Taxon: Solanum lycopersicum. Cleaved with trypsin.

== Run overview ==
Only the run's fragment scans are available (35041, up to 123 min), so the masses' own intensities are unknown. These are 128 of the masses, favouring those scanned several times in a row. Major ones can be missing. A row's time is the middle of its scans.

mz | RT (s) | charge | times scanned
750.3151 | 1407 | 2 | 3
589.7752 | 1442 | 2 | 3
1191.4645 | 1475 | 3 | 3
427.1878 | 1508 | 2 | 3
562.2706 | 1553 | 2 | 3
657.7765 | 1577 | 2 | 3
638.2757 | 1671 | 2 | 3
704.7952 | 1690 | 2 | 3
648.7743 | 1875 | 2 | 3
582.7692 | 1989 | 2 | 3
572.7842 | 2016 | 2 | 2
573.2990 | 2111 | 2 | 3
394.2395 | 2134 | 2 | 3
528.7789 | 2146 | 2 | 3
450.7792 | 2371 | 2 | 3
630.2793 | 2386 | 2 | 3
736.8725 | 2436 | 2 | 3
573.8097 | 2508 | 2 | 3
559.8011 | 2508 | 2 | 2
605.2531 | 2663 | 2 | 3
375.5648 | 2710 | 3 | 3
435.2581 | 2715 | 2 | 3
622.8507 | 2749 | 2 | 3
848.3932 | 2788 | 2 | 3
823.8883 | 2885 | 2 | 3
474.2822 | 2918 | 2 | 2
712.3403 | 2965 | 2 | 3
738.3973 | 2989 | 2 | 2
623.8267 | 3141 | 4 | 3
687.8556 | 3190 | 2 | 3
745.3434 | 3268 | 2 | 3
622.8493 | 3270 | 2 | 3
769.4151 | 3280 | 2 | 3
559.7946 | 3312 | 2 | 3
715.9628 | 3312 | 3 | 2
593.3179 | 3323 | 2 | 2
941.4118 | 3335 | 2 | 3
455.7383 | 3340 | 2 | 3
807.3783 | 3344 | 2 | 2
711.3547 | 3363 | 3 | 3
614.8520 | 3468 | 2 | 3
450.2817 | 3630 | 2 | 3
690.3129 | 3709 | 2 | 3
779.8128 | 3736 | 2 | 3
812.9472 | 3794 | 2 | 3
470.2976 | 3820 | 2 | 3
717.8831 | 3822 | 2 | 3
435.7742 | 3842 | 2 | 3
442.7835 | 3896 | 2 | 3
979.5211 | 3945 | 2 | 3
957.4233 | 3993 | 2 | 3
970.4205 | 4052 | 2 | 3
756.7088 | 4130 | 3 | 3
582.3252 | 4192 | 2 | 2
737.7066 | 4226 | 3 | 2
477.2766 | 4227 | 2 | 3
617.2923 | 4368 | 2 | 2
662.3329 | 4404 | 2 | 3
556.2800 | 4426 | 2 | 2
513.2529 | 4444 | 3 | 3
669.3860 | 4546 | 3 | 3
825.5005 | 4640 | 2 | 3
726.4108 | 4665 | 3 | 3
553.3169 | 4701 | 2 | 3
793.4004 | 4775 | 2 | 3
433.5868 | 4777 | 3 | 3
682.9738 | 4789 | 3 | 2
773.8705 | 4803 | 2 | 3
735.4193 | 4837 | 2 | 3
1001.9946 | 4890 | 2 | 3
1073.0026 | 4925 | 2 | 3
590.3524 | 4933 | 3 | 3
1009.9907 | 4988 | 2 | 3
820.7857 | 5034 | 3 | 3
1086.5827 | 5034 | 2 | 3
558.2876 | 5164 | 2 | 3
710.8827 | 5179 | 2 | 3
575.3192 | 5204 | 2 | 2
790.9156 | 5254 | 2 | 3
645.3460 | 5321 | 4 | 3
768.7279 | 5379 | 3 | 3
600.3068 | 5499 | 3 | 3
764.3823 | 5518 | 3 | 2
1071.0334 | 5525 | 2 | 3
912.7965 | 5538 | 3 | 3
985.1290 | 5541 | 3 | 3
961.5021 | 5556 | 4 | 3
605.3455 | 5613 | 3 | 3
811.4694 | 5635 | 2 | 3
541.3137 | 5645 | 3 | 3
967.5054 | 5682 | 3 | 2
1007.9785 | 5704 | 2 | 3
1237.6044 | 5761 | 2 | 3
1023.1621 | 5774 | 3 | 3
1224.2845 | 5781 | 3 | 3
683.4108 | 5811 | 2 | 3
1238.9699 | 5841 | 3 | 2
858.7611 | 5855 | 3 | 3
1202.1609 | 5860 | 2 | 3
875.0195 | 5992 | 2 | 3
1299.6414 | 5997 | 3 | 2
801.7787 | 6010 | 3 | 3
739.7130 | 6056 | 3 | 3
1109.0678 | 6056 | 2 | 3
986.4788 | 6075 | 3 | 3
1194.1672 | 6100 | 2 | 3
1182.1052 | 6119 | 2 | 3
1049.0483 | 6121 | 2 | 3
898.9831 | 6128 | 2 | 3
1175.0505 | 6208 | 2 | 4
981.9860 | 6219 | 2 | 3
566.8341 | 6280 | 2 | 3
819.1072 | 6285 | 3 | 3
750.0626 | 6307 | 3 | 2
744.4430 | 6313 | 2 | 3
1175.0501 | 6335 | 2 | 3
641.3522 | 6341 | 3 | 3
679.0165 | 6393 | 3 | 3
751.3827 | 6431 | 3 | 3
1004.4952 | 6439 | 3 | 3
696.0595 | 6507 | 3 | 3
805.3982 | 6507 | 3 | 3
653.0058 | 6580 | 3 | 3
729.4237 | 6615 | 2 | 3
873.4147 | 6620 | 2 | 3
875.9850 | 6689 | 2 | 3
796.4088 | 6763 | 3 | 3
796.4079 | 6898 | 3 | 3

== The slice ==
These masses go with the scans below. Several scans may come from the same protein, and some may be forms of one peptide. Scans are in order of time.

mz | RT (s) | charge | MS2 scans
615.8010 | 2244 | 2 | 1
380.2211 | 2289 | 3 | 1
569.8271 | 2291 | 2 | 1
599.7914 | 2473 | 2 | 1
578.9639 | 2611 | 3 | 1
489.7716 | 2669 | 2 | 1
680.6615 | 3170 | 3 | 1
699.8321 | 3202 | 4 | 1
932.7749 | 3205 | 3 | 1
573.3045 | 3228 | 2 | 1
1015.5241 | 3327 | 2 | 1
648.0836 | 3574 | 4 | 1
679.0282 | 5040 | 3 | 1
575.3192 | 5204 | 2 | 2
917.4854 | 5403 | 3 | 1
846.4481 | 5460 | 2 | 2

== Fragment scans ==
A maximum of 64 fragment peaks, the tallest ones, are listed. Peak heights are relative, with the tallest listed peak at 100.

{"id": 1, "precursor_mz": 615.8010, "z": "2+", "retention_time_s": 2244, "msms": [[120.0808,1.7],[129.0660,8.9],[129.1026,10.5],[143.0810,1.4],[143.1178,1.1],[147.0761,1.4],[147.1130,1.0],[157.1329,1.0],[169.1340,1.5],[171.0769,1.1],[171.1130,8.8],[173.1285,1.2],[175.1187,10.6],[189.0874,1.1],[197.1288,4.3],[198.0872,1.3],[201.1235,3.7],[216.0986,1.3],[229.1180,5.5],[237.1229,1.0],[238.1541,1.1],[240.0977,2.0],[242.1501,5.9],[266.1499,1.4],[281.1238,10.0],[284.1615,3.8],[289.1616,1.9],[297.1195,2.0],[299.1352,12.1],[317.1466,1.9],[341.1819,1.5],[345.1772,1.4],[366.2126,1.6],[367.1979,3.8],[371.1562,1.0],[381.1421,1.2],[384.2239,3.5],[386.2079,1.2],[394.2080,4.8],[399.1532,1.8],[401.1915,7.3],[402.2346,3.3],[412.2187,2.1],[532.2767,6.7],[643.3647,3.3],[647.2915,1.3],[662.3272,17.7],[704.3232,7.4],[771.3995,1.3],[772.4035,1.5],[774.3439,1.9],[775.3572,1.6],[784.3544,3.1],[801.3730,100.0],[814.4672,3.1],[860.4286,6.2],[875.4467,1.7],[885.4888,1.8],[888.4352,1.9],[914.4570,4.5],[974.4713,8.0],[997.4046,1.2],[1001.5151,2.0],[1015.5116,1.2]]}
Assignments: 175.1187 = y1; 532.2767 = y4; 647.2915 = y5; 704.3232 = y6; 801.3730 = y7; 401.1915 = y7++; 914.4570 = y8; 1015.5116 = y9; 129.0660 = b2; 216.0986 = b3; 317.1466 = b4; 386.2079 = y3-NH3; 784.3544 = y7-NH3; 198.0872 = b3-H2O; 299.1352 = b4-H2O; 412.2187 = b5-H2O; 171.0769 = int ST-H2O; 189.0874 = int ST; 201.1235 = int EV-CO; 229.1180 = int EV; 399.1532 = int PGDE
First choice: GASTLPGDEVER, probability 0.99

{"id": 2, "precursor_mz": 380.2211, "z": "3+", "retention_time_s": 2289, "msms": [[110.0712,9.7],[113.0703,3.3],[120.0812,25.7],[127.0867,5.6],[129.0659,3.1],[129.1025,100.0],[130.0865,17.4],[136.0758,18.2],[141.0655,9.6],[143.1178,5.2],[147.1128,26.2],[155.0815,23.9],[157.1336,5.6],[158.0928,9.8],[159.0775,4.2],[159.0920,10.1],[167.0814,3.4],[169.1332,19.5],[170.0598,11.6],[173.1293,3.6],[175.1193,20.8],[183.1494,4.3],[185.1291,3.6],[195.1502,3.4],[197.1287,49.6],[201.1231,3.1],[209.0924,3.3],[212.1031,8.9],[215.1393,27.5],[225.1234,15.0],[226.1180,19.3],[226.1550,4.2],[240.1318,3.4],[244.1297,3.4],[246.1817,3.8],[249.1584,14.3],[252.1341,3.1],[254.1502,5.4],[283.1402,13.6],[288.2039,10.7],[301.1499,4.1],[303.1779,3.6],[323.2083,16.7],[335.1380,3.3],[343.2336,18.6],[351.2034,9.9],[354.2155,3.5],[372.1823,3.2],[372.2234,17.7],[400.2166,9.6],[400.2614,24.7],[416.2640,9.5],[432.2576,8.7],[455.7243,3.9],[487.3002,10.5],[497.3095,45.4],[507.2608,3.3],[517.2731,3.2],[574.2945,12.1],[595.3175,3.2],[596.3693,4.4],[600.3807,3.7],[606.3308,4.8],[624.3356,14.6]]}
Assignments: 147.1128 = y1; 246.1817 = y2; 343.2336 = y3; 400.2614 = y4; 497.3095 = y5; 249.1584 = y5++; 129.1025 = y1-H2O; 130.0865 = y1-NH3; 225.1234 = b2-H2O; 624.3356 = b6-H2O; 215.1393 = a2; 252.1341 = int PGP; 254.1502 = int VPG; 301.1499 = int GDK; 351.2034 = int VPGP; 400.2166 = int GDKV
First choice: ELGDKVPGPVK, probability 0.99

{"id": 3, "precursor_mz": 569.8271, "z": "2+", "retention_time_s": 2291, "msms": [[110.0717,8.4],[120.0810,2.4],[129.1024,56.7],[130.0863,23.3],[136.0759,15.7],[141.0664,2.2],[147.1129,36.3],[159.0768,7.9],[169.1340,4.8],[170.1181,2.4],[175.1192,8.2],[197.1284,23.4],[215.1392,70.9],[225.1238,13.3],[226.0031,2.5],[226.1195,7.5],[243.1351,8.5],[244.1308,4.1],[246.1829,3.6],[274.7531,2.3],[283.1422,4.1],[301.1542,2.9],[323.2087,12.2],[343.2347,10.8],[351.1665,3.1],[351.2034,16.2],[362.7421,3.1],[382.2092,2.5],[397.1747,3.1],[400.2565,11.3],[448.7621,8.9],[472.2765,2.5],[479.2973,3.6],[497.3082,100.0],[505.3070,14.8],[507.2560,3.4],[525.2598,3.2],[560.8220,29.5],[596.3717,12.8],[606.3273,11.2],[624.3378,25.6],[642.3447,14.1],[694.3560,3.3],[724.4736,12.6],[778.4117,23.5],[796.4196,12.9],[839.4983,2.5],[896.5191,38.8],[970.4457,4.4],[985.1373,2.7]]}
Same neutral mass as scan 2, at another charge and at about the same time. The peaks in common include scan 2's y1, y2, y3, y4 and y5.
Assignments: 147.1129 = y1; 246.1829 = y2; 343.2347 = y3; 400.2565 = y4; 497.3082 = y5; 596.3717 = y6; 724.4736 = y7; 362.7421 = y7++; 839.4983 = y8; 896.5191 = y9; 448.7621 = y9++; 505.3070 = y10++; 243.1351 = b2; 642.3447 = b6; 796.4196 = b8; 129.1024 = y1-H2O; 130.0863 = y1-NH3; 225.1238 = b2-H2O; 397.1747 = b4-H2O; 624.3378 = b6-H2O; 778.4117 = b8-H2O; 215.1392 = a2; 560.8220 = precursor-H2O++; 169.1340 = int VP-CO; 197.1284 = int VP; 244.1308 = int DK; 351.2034 = int VPGP
First choice: ELGDKVPGPVK, probability 0.99

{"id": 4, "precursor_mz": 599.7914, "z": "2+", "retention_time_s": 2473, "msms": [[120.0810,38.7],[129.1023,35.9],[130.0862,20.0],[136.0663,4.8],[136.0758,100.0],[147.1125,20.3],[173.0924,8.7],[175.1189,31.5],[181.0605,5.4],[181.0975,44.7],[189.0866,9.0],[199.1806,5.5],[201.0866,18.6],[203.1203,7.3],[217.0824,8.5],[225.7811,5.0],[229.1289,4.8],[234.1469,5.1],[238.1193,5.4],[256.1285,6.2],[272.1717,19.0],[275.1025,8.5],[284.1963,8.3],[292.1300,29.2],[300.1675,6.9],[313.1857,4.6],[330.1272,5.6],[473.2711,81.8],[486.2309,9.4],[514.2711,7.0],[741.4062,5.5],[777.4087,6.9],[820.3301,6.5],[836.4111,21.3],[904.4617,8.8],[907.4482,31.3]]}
Assignments: 147.1125 = y1; 473.2711 = y5; 836.4111 = y8; 907.4482 = y9; 292.1300 = b2; 129.1023 = y1-H2O; 130.0862 = y1-NH3; 275.1025 = b2-NH3; 189.0866 = int TD-CO; 217.0824 = int TD; 238.1193 = int PSA-H2O; 256.1285 = int PSA; 120.0810 = imm F; 136.0758 = imm Y
First choice: YQAFTDPSAAK, probability 0.90

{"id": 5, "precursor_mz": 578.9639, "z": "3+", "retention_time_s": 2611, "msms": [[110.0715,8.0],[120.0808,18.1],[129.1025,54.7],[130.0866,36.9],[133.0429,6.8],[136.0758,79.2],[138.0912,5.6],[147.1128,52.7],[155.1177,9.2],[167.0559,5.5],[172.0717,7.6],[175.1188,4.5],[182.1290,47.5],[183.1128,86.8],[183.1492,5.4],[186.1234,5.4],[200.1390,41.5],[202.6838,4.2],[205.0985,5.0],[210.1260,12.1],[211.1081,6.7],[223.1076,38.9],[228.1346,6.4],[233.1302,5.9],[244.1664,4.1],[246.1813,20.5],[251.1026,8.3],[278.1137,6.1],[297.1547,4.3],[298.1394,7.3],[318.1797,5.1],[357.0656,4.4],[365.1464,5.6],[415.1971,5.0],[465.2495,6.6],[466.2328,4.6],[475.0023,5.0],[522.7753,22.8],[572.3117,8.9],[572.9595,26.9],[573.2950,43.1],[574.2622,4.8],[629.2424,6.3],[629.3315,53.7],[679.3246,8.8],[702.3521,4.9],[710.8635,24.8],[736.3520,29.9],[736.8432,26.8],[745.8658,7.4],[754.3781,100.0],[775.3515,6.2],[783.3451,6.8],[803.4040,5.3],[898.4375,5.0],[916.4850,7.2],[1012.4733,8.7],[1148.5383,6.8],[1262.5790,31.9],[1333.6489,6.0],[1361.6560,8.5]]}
Assignments: 147.1128 = y1; 246.1813 = y2; 775.3515 = y7; 466.2328 = y8++; 522.7753 = y9++; 572.3117 = y10++; 629.3315 = y11++; 710.8635 = y12++; 754.3781 = y13++; 228.1346 = b2; 129.1025 = y1-H2O; 130.0866 = y1-NH3; 702.3521 = y12-NH3++; 745.8658 = y13-NH3++; 210.1260 = b2-H2O; 211.1081 = b2-NH3; 297.1547 = b3-H2O; 298.1394 = b3-NH3; 574.2622 = b5-H2O; 679.3246 = b12-H2O++; 736.3520 = b13-H2O++; 736.8432 = b13-NH3++; 200.1390 = a2; 572.9595 = precursor-H2O+++; 172.0717 = int NG; 223.1076 = int SY-CO; 251.1026 = int SY; 278.1137 = int YN; 365.1464 = int SYN; 136.0758 = imm Y; 573.2950 = precursor-H2O+++ isotope
First choice: QVSYNVIRDENGNVK, probability 0.99

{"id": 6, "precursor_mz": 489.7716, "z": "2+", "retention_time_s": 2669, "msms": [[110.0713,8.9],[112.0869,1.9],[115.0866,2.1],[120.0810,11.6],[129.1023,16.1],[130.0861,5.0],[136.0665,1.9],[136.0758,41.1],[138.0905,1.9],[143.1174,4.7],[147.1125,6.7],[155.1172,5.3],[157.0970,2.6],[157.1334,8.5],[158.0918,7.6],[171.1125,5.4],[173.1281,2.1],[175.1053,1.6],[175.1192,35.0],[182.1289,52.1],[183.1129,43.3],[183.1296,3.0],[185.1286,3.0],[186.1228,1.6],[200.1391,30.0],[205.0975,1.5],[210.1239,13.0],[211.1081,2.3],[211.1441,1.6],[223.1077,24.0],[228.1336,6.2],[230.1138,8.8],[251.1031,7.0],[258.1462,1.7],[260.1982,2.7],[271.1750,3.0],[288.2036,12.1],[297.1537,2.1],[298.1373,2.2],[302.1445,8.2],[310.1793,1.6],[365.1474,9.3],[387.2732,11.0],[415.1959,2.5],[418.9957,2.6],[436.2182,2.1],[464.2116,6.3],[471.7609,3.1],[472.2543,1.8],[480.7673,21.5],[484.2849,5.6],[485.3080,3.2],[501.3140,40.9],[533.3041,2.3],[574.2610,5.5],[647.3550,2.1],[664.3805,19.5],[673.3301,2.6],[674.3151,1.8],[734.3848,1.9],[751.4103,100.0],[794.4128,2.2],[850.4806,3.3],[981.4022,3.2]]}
Assignments: 175.1192 = y1; 288.2036 = y2; 387.2732 = y3; 501.3140 = y4; 664.3805 = y5; 751.4103 = y6; 850.4806 = y7; 228.1336 = b2; 158.0918 = y1-NH3; 271.1750 = y2-NH3; 484.2849 = y4-NH3; 647.3550 = y5-NH3; 734.3848 = y6-NH3; 210.1239 = b2-H2O; 211.1081 = b2-NH3; 297.1537 = b3-H2O; 298.1373 = b3-NH3; 574.2610 = b5-H2O; 673.3301 = b6-H2O; 674.3151 = b6-NH3; 200.1391 = a2; 480.7673 = precursor-H2O++; 223.1077 = int SY-CO; 251.1031 = int SY; 365.1474 = int SYN; 464.2116 = int VSYN; 112.0869 = imm R-NH3; 136.0758 = imm Y
First choice: QVSYNVIR, probability 0.99

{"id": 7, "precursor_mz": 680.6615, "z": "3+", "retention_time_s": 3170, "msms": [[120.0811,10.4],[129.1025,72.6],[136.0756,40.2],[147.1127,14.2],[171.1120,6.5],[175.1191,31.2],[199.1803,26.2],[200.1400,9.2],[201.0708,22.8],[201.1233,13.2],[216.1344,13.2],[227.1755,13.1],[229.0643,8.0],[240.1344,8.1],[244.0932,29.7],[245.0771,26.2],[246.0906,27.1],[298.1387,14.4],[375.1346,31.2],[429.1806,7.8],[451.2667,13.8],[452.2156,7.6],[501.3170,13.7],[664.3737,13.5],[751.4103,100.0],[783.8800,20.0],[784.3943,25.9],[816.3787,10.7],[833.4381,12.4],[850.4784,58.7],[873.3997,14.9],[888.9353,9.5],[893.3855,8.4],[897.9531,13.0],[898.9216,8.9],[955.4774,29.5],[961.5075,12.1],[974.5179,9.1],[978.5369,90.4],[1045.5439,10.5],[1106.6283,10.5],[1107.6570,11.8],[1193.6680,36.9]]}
Compared with scan 6, this peptide measures about 1061.43 Da heavier. Shared peaks include scan 6's y1, y4, y5, y6 and y7.
Assignments: 175.1191 = y1; 501.3170 = y4; 664.3737 = y5; 751.4103 = y6; 850.4784 = y7; 978.5369 = y8; 1106.6283 = y9; 1193.6680 = y10; 783.8800 = y13++; 833.4381 = y14++; 897.9531 = y15++; 246.0906 = b2; 375.1346 = b3; 961.5075 = y8-NH3; 888.9353 = y15-H2O++; 229.0643 = b2-NH3; 216.1344 = int SK; 244.0932 = int NE; 245.0771 = int DE; 136.0756 = imm Y
First choice: MNEVDEESKQVSYNVIR, probability 0.99

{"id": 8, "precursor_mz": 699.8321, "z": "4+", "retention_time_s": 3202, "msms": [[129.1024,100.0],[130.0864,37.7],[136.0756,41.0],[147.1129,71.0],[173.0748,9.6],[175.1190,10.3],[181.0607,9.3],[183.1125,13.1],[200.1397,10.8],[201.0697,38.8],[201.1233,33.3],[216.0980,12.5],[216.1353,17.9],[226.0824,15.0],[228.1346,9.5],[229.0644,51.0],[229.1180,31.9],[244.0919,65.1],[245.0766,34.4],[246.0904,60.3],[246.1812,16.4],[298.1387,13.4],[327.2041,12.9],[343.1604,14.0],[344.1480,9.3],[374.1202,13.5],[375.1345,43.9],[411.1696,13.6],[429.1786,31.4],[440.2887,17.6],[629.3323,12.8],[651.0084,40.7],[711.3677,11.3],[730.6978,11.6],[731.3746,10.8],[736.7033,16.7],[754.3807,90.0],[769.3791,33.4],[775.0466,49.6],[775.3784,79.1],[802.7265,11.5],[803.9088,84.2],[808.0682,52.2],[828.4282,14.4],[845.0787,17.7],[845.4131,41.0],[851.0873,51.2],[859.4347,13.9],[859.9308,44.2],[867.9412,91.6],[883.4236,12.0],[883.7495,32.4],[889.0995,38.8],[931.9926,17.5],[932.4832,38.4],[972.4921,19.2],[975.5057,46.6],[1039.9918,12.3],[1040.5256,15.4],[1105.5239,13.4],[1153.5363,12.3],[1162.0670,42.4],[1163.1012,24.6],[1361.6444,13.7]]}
Against scan 7, the neutral mass is about 756.34 Da heavier. The peaks in common include scan 7's b2 and b3. Shifted by that mass, divided by the ion's charge: that scan's y13++ to 1162.0670 (y20++ here).
Assignments: 147.1129 = y1; 246.1812 = y2; 629.3323 = y11++; 754.3807 = y13++; 803.9088 = y14++; 867.9412 = y15++; 931.9926 = y16++; 975.5057 = y17++; 736.7033 = y19+++; 1162.0670 = y20++; 775.0466 = y20+++; 808.0682 = y21+++; 851.0873 = y22+++; 889.0995 = y23+++; 246.0904 = b2; 375.1345 = b3; 129.1024 = y1-H2O; 130.0864 = y1-NH3; 859.4347 = y15-NH3++; 1153.5363 = y20-NH3++; 229.0644 = b2-NH3; 200.1397 = int QV-CO; 201.1233 = int EV-CO; 216.0980 = int NE-CO; 216.1353 = int SK; 226.0824 = int NE-H2O; 228.1346 = int QV; 229.1180 = int EV; 244.0919 = int NE; 245.0766 = int DE; 327.2041 = int NVI; 343.1604 = int NEV; 344.1480 = int EVD; 374.1202 = int DEE; 136.0756 = imm Y; 775.3784 = y20+++ isotope
First choice: MNEVDEESKQVSYNVIRDENGNVK, probability 0.99

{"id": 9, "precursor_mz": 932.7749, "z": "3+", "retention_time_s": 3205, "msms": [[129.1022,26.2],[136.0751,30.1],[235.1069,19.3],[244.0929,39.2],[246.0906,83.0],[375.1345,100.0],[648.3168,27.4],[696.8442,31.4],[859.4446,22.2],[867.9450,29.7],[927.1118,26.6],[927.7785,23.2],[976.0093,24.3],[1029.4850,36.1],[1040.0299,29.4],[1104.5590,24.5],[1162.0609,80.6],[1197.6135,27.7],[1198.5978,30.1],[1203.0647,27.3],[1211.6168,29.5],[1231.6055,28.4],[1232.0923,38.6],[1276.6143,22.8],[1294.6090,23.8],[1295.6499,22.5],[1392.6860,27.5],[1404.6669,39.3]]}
Same neutral mass as scan 8, at another charge and at about the same time. Recurring here: scan 8's b2, b3, y15++ and y20++.
Assignments: 867.9450 = y15++; 1040.0299 = y18++; 1104.5590 = y19++; 1162.0609 = y20++; 1211.6168 = y21++; 246.0906 = b2; 375.1345 = b3; 129.1022 = y1-H2O; 859.4446 = y15-NH3++; 1203.0647 = y21-NH3++; 927.1118 = precursor-NH3+++; 244.0929 = int NE; 136.0751 = imm Y
First choice: MNEVDEESKQVSYNVIRDENGNVK, probability 0.90

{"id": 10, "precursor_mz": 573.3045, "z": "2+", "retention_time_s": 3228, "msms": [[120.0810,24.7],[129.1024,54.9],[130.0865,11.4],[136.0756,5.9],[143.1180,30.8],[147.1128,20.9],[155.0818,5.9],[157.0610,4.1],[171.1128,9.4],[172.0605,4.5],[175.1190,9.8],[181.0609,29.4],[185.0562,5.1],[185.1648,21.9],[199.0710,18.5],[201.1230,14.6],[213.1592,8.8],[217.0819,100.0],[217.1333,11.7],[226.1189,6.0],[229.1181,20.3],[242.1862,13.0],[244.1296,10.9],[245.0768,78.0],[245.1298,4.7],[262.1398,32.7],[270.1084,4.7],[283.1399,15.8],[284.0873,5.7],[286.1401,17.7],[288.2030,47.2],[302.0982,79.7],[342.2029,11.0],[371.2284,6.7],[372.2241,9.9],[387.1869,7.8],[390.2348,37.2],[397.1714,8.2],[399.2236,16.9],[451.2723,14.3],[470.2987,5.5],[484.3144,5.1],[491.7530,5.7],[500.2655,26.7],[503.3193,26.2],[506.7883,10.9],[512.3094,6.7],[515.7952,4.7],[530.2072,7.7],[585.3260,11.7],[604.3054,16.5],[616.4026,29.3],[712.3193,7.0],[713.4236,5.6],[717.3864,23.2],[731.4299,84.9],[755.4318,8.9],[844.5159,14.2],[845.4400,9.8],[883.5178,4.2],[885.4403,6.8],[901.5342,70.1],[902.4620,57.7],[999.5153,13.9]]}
Assignments: 147.1128 = y1; 262.1398 = y2; 390.2348 = y3; 503.3193 = y4; 616.4026 = y5; 731.4299 = y6; 844.5159 = y7; 901.5342 = y8; 451.2723 = y8++; 515.7952 = y9++; 245.0768 = b2; 302.0982 = b3; 530.2072 = b5; 129.1024 = y1-H2O; 130.0865 = y1-NH3; 244.1296 = y2-H2O; 372.2241 = y3-H2O; 713.4236 = y6-H2O; 883.5178 = y8-H2O; 506.7883 = y9-H2O++; 284.0873 = b3-H2O; 397.1714 = b4-H2O; 217.0819 = a2; 143.1180 = int GI-CO; 171.1128 = int GI; 201.1230 = int ID-CO; 229.1181 = int ID; 242.1862 = int LK; 286.1401 = int GID; 342.2029 = int IDL; 399.2236 = int GIDL; 470.2987 = int DLLK
First choice: DEGIDLLKDK, probability 0.99

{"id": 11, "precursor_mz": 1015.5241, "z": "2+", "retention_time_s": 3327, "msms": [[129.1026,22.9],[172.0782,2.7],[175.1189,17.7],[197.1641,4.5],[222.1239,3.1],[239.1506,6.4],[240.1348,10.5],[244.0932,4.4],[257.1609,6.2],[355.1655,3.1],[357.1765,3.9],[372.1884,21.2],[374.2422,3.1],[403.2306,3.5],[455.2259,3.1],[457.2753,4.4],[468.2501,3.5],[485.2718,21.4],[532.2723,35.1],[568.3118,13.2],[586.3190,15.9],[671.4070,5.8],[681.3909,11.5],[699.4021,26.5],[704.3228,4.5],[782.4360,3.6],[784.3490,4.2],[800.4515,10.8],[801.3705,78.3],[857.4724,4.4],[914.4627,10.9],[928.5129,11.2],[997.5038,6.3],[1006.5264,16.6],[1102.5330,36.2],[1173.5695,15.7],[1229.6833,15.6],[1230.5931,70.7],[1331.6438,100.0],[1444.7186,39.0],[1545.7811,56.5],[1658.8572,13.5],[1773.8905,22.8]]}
Against scan 1, the neutral mass is about 799.45 Da heavier. Shared peaks include scan 1's y1, y4, y6, y7 and y8. Moved by the same mass: that scan's b2 to 928.5129 (b9 here).
Assignments: 175.1189 = y1; 403.2306 = y3; 532.2723 = y4; 704.3228 = y6; 801.3705 = y7; 914.4627 = y8; 1102.5330 = y10; 1173.5695 = y11; 1230.5931 = y12; 1331.6438 = y13; 1444.7186 = y14; 1545.7811 = y15; 1658.8572 = y16; 1773.8905 = y17; 257.1609 = b2; 372.1884 = b3; 485.2718 = b4; 586.3190 = b5; 699.4021 = b6; 800.4515 = b7; 857.4724 = b8; 928.5129 = b9; 1229.6833 = b12; 784.3490 = y7-NH3; 997.5038 = y9-H2O; 239.1506 = b2-H2O; 240.1348 = b2-NH3; 355.1655 = b3-NH3; 468.2501 = b4-NH3; 568.3118 = b5-H2O; 681.3909 = b6-H2O; 782.4360 = b7-H2O; 457.2753 = a4; 671.4070 = a6; 1006.5264 = precursor-H2O++; 244.0932 = int QD; 357.1765 = int QDI
First choice: KQDITITGASTLPGDEVER, probability 0.99

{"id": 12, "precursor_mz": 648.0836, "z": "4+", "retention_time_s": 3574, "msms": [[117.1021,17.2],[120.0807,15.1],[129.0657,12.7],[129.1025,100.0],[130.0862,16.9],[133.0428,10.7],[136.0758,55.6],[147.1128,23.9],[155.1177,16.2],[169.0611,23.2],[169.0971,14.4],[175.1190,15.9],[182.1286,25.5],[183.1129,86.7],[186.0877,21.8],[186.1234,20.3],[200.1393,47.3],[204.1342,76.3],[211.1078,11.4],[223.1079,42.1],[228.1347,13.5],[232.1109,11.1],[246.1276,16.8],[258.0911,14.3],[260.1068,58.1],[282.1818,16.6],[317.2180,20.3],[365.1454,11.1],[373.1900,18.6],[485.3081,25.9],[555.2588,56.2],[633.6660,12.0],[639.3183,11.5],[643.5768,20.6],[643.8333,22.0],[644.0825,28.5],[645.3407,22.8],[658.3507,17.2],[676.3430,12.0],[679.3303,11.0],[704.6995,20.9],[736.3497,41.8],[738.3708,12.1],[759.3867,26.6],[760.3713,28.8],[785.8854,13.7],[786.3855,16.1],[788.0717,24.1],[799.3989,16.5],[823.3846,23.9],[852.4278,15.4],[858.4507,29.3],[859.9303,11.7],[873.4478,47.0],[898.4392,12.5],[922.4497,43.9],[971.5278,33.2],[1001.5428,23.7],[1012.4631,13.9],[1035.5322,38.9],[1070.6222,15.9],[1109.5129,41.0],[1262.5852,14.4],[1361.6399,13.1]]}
Assignments: 147.1128 = y1; 204.1342 = y2; 317.2180 = y3; 485.3081 = y5; 645.3407 = y6; 760.3713 = y7; 873.4478 = y8; 1001.5428 = y9; 633.6660 = y17+++; 704.6995 = y19+++; 788.0717 = y21+++; 228.1347 = b2; 129.1025 = y1-H2O; 130.0862 = y1-NH3; 186.1234 = y2-H2O; 211.1078 = b2-NH3; 679.3303 = b12-H2O++; 736.3497 = b13-H2O++; 785.8854 = b14-H2O++; 786.3855 = b14-NH3++; 200.1393 = a2; 643.5768 = precursor-H2O++++; 643.8333 = precursor-NH3++++; 282.1818 = int PAI; 365.1454 = int SYN; 133.0428 = imm C(cam); 136.0758 = imm Y; 644.0825 = precursor-NH3++++ isotope
First choice: QVSYNVIRDENGNVKLDC[Carbamidomethyl]PAIGK, probability 0.99

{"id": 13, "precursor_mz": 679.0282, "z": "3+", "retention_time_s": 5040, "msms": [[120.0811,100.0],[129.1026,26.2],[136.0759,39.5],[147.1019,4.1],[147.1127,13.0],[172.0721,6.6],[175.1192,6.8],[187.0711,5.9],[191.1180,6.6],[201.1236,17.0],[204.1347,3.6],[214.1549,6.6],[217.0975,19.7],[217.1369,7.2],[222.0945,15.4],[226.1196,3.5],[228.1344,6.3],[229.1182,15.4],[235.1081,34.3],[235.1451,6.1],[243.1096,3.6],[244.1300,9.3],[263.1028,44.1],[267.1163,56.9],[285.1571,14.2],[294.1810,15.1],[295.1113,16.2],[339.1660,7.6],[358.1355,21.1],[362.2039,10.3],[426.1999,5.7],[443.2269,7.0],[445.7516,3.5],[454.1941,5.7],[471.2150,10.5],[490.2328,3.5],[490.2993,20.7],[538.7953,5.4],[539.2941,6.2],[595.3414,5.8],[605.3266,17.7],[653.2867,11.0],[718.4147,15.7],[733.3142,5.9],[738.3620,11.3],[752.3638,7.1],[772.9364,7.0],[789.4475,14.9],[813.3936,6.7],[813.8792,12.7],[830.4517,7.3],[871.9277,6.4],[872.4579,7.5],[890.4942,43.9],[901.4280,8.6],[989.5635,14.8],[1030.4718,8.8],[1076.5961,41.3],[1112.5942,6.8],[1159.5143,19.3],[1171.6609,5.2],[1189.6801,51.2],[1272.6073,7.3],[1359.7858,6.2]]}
Assignments: 147.1127 = y1; 204.1347 = y2; 362.2039 = y4; 490.2993 = y5; 605.3266 = y6; 718.4147 = y7; 789.4475 = y8; 890.4942 = y9; 445.7516 = y9++; 989.5635 = y10; 1076.5961 = y11; 1189.6801 = y12; 595.3414 = y12++; 1359.7858 = y14; 772.9364 = y16++; 830.4517 = y17++; 263.1028 = b2; 733.3142 = b7; 129.1026 = y1-H2O; 1171.6609 = y12-H2O; 235.1081 = a2; 172.0721 = int NG; 187.0711 = int DA; 201.1236 = int LS; 229.1182 = int DI; 243.1096 = int ANG; 244.1300 = int DK; 285.1571 = int NGI; 358.1355 = int DANG; 120.0811 = imm F
First choice: FDIDANGILSVTAIDKGTGK, probability 0.99
Probable co-eluting peptide: MYVQDKIEEYSDEIFK (3+, m/z 679.66): 294.1810 = y2; 295.1113 = b2; 901.4280 = y7; 1030.4718 = y8; 1159.5143 = y9; 1272.6073 = y10

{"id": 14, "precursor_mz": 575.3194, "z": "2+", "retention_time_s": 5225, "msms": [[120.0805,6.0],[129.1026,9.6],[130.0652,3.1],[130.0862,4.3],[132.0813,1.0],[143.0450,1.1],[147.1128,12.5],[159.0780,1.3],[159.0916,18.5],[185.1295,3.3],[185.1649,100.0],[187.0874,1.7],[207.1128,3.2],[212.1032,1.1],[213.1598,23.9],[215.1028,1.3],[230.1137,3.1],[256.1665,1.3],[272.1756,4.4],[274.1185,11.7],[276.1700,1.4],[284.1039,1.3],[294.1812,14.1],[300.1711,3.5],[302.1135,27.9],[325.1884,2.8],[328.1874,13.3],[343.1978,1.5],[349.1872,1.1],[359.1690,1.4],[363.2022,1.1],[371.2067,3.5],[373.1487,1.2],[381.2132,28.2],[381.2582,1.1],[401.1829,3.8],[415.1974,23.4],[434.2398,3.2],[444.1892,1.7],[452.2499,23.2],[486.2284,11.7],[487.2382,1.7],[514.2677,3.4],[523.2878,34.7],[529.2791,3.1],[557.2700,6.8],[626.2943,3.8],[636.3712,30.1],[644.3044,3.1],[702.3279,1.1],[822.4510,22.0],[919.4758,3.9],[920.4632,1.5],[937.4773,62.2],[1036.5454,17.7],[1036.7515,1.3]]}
Assignments: 147.1128 = y1; 294.1812 = y2; 381.2132 = y3; 452.2499 = y4; 523.2878 = y5; 636.3712 = y6; 822.4510 = y7; 937.4773 = y8; 1036.5454 = y9; 213.1598 = b2; 328.1874 = b3; 514.2677 = b4; 129.1026 = y1-H2O; 130.0862 = y1-NH3; 276.1700 = y2-H2O; 363.2022 = y3-H2O; 434.2398 = y4-H2O; 919.4758 = y8-H2O; 185.1649 = a2; 159.0780 = int AS; 185.1295 = int LA; 212.1032 = int AAS-H2O; 215.1028 = int VD; 230.1137 = int AAS; 256.1665 = int LAA; 272.1756 = int WL-CO; 274.1185 = int DW-CO; 300.1711 = int WL; 302.1135 = int DW; 343.1978 = int LAAS; 371.2067 = int WLA; 401.1829 = int VDW; 415.1974 = int DWL; 120.0805 = imm F; 159.0916 = imm W
First choice: IVDWLAASFK, probability 0.99

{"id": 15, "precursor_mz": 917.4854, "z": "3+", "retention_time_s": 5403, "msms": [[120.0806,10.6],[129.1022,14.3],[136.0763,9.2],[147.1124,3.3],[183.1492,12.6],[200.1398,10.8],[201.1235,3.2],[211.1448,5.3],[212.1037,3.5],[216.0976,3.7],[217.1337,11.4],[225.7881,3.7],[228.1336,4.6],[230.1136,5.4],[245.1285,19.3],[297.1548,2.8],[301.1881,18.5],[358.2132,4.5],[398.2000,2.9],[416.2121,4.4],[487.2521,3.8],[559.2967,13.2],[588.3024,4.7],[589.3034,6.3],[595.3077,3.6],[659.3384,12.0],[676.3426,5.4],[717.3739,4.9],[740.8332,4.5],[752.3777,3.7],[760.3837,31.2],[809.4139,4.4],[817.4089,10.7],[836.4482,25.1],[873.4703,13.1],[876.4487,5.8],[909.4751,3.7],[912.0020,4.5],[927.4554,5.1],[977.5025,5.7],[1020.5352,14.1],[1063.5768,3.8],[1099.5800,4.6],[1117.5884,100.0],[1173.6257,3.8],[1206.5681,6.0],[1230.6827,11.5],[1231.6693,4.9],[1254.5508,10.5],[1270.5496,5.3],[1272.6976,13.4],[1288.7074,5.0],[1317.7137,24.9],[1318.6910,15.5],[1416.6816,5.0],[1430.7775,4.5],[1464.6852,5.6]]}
Assignments: 147.1124 = y1; 301.1881 = y3; 416.2121 = y4; 487.2521 = y5; 588.3024 = y6; 659.3384 = y7; 760.3837 = y8; 873.4703 = y9; 1020.5352 = y10; 1117.5884 = y11; 559.2967 = y11++; 1230.6827 = y12; 1317.7137 = y13; 1430.7775 = y14; 200.1398 = b2; 589.3034 = b5; 676.3426 = b6; 876.4487 = b8; 977.5025 = b9; 717.3739 = b13++; 129.1022 = y1-H2O; 398.2000 = y4-H2O; 1099.5800 = y11-H2O; 1416.6816 = b13-NH3; 752.3777 = b14-NH3++; 183.1492 = int LP-CO; 201.1235 = int LS; 211.1448 = int LP; 212.1037 = int TQ-H2O; 216.0976 = int TN; 217.1337 = int PF-CO; 228.1336 = int NI; 230.1136 = int TQ; 245.1285 = int PF; 358.2132 = int LPF; 120.0806 = imm F
First choice: AKM[Oxidation]ELSSLTQTNISLPFITATADGPK, probability 0.99

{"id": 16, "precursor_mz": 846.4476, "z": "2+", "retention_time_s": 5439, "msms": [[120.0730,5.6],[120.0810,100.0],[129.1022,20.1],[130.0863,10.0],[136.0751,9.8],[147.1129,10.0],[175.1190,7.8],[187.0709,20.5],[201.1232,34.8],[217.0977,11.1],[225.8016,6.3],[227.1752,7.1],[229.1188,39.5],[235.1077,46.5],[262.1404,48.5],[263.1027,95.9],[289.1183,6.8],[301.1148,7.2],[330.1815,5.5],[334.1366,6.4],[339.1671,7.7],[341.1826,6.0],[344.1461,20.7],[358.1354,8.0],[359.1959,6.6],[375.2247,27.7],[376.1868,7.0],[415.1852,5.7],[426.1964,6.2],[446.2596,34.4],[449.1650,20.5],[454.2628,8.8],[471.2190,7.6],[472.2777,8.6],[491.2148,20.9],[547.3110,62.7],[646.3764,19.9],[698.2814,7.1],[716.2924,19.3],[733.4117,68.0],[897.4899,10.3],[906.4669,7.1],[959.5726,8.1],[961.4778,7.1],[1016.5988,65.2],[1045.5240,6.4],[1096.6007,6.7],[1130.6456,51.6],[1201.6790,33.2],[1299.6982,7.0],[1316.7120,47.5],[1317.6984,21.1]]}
Against scan 13, this peptide measures about 343.18 Da lighter. Shared peaks include that scan's b2 and y1. Moved by the same mass: scan 13's y6 to 262.1404 (y2 here), y7 to 375.2247 (y3 here), y8 to 446.2596 (y4 here), y9 to 547.3110 (y5 here), y10 to 646.3764 (y6 here).
Assignments: 147.1129 = y1; 262.1404 = y2; 375.2247 = y3; 446.2596 = y4; 547.3110 = y5; 646.3764 = y6; 733.4117 = y7; 959.5726 = y9; 1016.5988 = y10; 1130.6456 = y11; 1201.6790 = y12; 1316.7120 = y13; 263.1027 = b2; 376.1868 = b3; 491.2148 = b4; 129.1022 = y1-H2O; 130.0863 = y1-NH3; 716.2924 = b7-NH3; 235.1077 = a2; 187.0709 = int DA; 201.1232 = int LS; 227.1752 = int IL; 229.1188 = int DI; 301.1148 = int DAN; 344.1461 = int DID; 358.1354 = int DANG; 359.1959 = int SVTA; 415.1852 = int DIDA; 120.0810 = imm F
First choice: FDIDANGILSVTAIDK, probability 0.99

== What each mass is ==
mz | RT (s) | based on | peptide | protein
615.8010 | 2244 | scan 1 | GASTLPGDEVER | phosphoribosylamine--glycine ligase (A0A3Q7EQ38)
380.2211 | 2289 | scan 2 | ELGDKVPGPVK | phosphoribosylamine--glycine ligase (A0A3Q7EQ38)
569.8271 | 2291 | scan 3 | ELGDKVPGPVK | phosphoribosylamine--glycine ligase (A0A3Q7EQ38)
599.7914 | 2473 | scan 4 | YQAFTDPSAAK | phosphoribosylamine--glycine ligase (A0A3Q7EQ38)
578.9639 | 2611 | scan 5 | QVSYNVIRDENGNVK | phosphoribosylamine--glycine ligase (A0A3Q7EQ38)
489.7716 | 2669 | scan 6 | QVSYNVIR | phosphoribosylamine--glycine ligase (A0A3Q7EQ38)
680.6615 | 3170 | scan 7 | MNEVDEESKQVSYNVIR | phosphoribosylamine--glycine ligase (A0A3Q7EQ38)
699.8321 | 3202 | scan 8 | MNEVDEESKQVSYNVIRDENGNVK | phosphoribosylamine--glycine ligase (A0A3Q7EQ38)
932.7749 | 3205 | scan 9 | MNEVDEESKQVSYNVIRDENGNVK | phosphoribosylamine--glycine ligase (A0A3Q7EQ38)
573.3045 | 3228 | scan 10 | DEGIDLLKDK | phosphoribosylamine--glycine ligase (A0A3Q7EQ38)
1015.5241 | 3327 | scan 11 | KQDITITGASTLPGDEVER | phosphoribosylamine--glycine ligase (A0A3Q7EQ38)
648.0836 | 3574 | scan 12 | QVSYNVIRDENGNVKLDC[Carbamidomethyl]PAIGK | phosphoribosylamine--glycine ligase (A0A3Q7EQ38)
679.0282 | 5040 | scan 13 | FDIDANGILSVTAIDKGTGK | phosphoribosylamine--glycine ligase (A0A3Q7EQ38)
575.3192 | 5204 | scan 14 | IVDWLAASFK | phosphoribosylamine--glycine ligase (A0A3Q7EQ38)
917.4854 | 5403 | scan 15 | AKM[Oxidation]ELSSLTQTNISLPFITATADGPK | phosphoribosylamine--glycine ligase (A0A3Q7EQ38)
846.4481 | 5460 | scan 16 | FDIDANGILSVTAIDK | phosphoribosylamine--glycine ligase (A0A3Q7EQ38)

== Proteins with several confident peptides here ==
- Scans 1, 2, 3, 4, 5, 6, 7, 8, 9, 10, 11, 12, 13, 14, 15 and 16: 14 peptides of phosphoribosylamine--glycine ligase (A0A3Q7EQ38). These scans cover residues 203-213, 674-705, 856-865, 867-876, 889-914, 1096-1134 and 1172-1182 of its 1265 residues.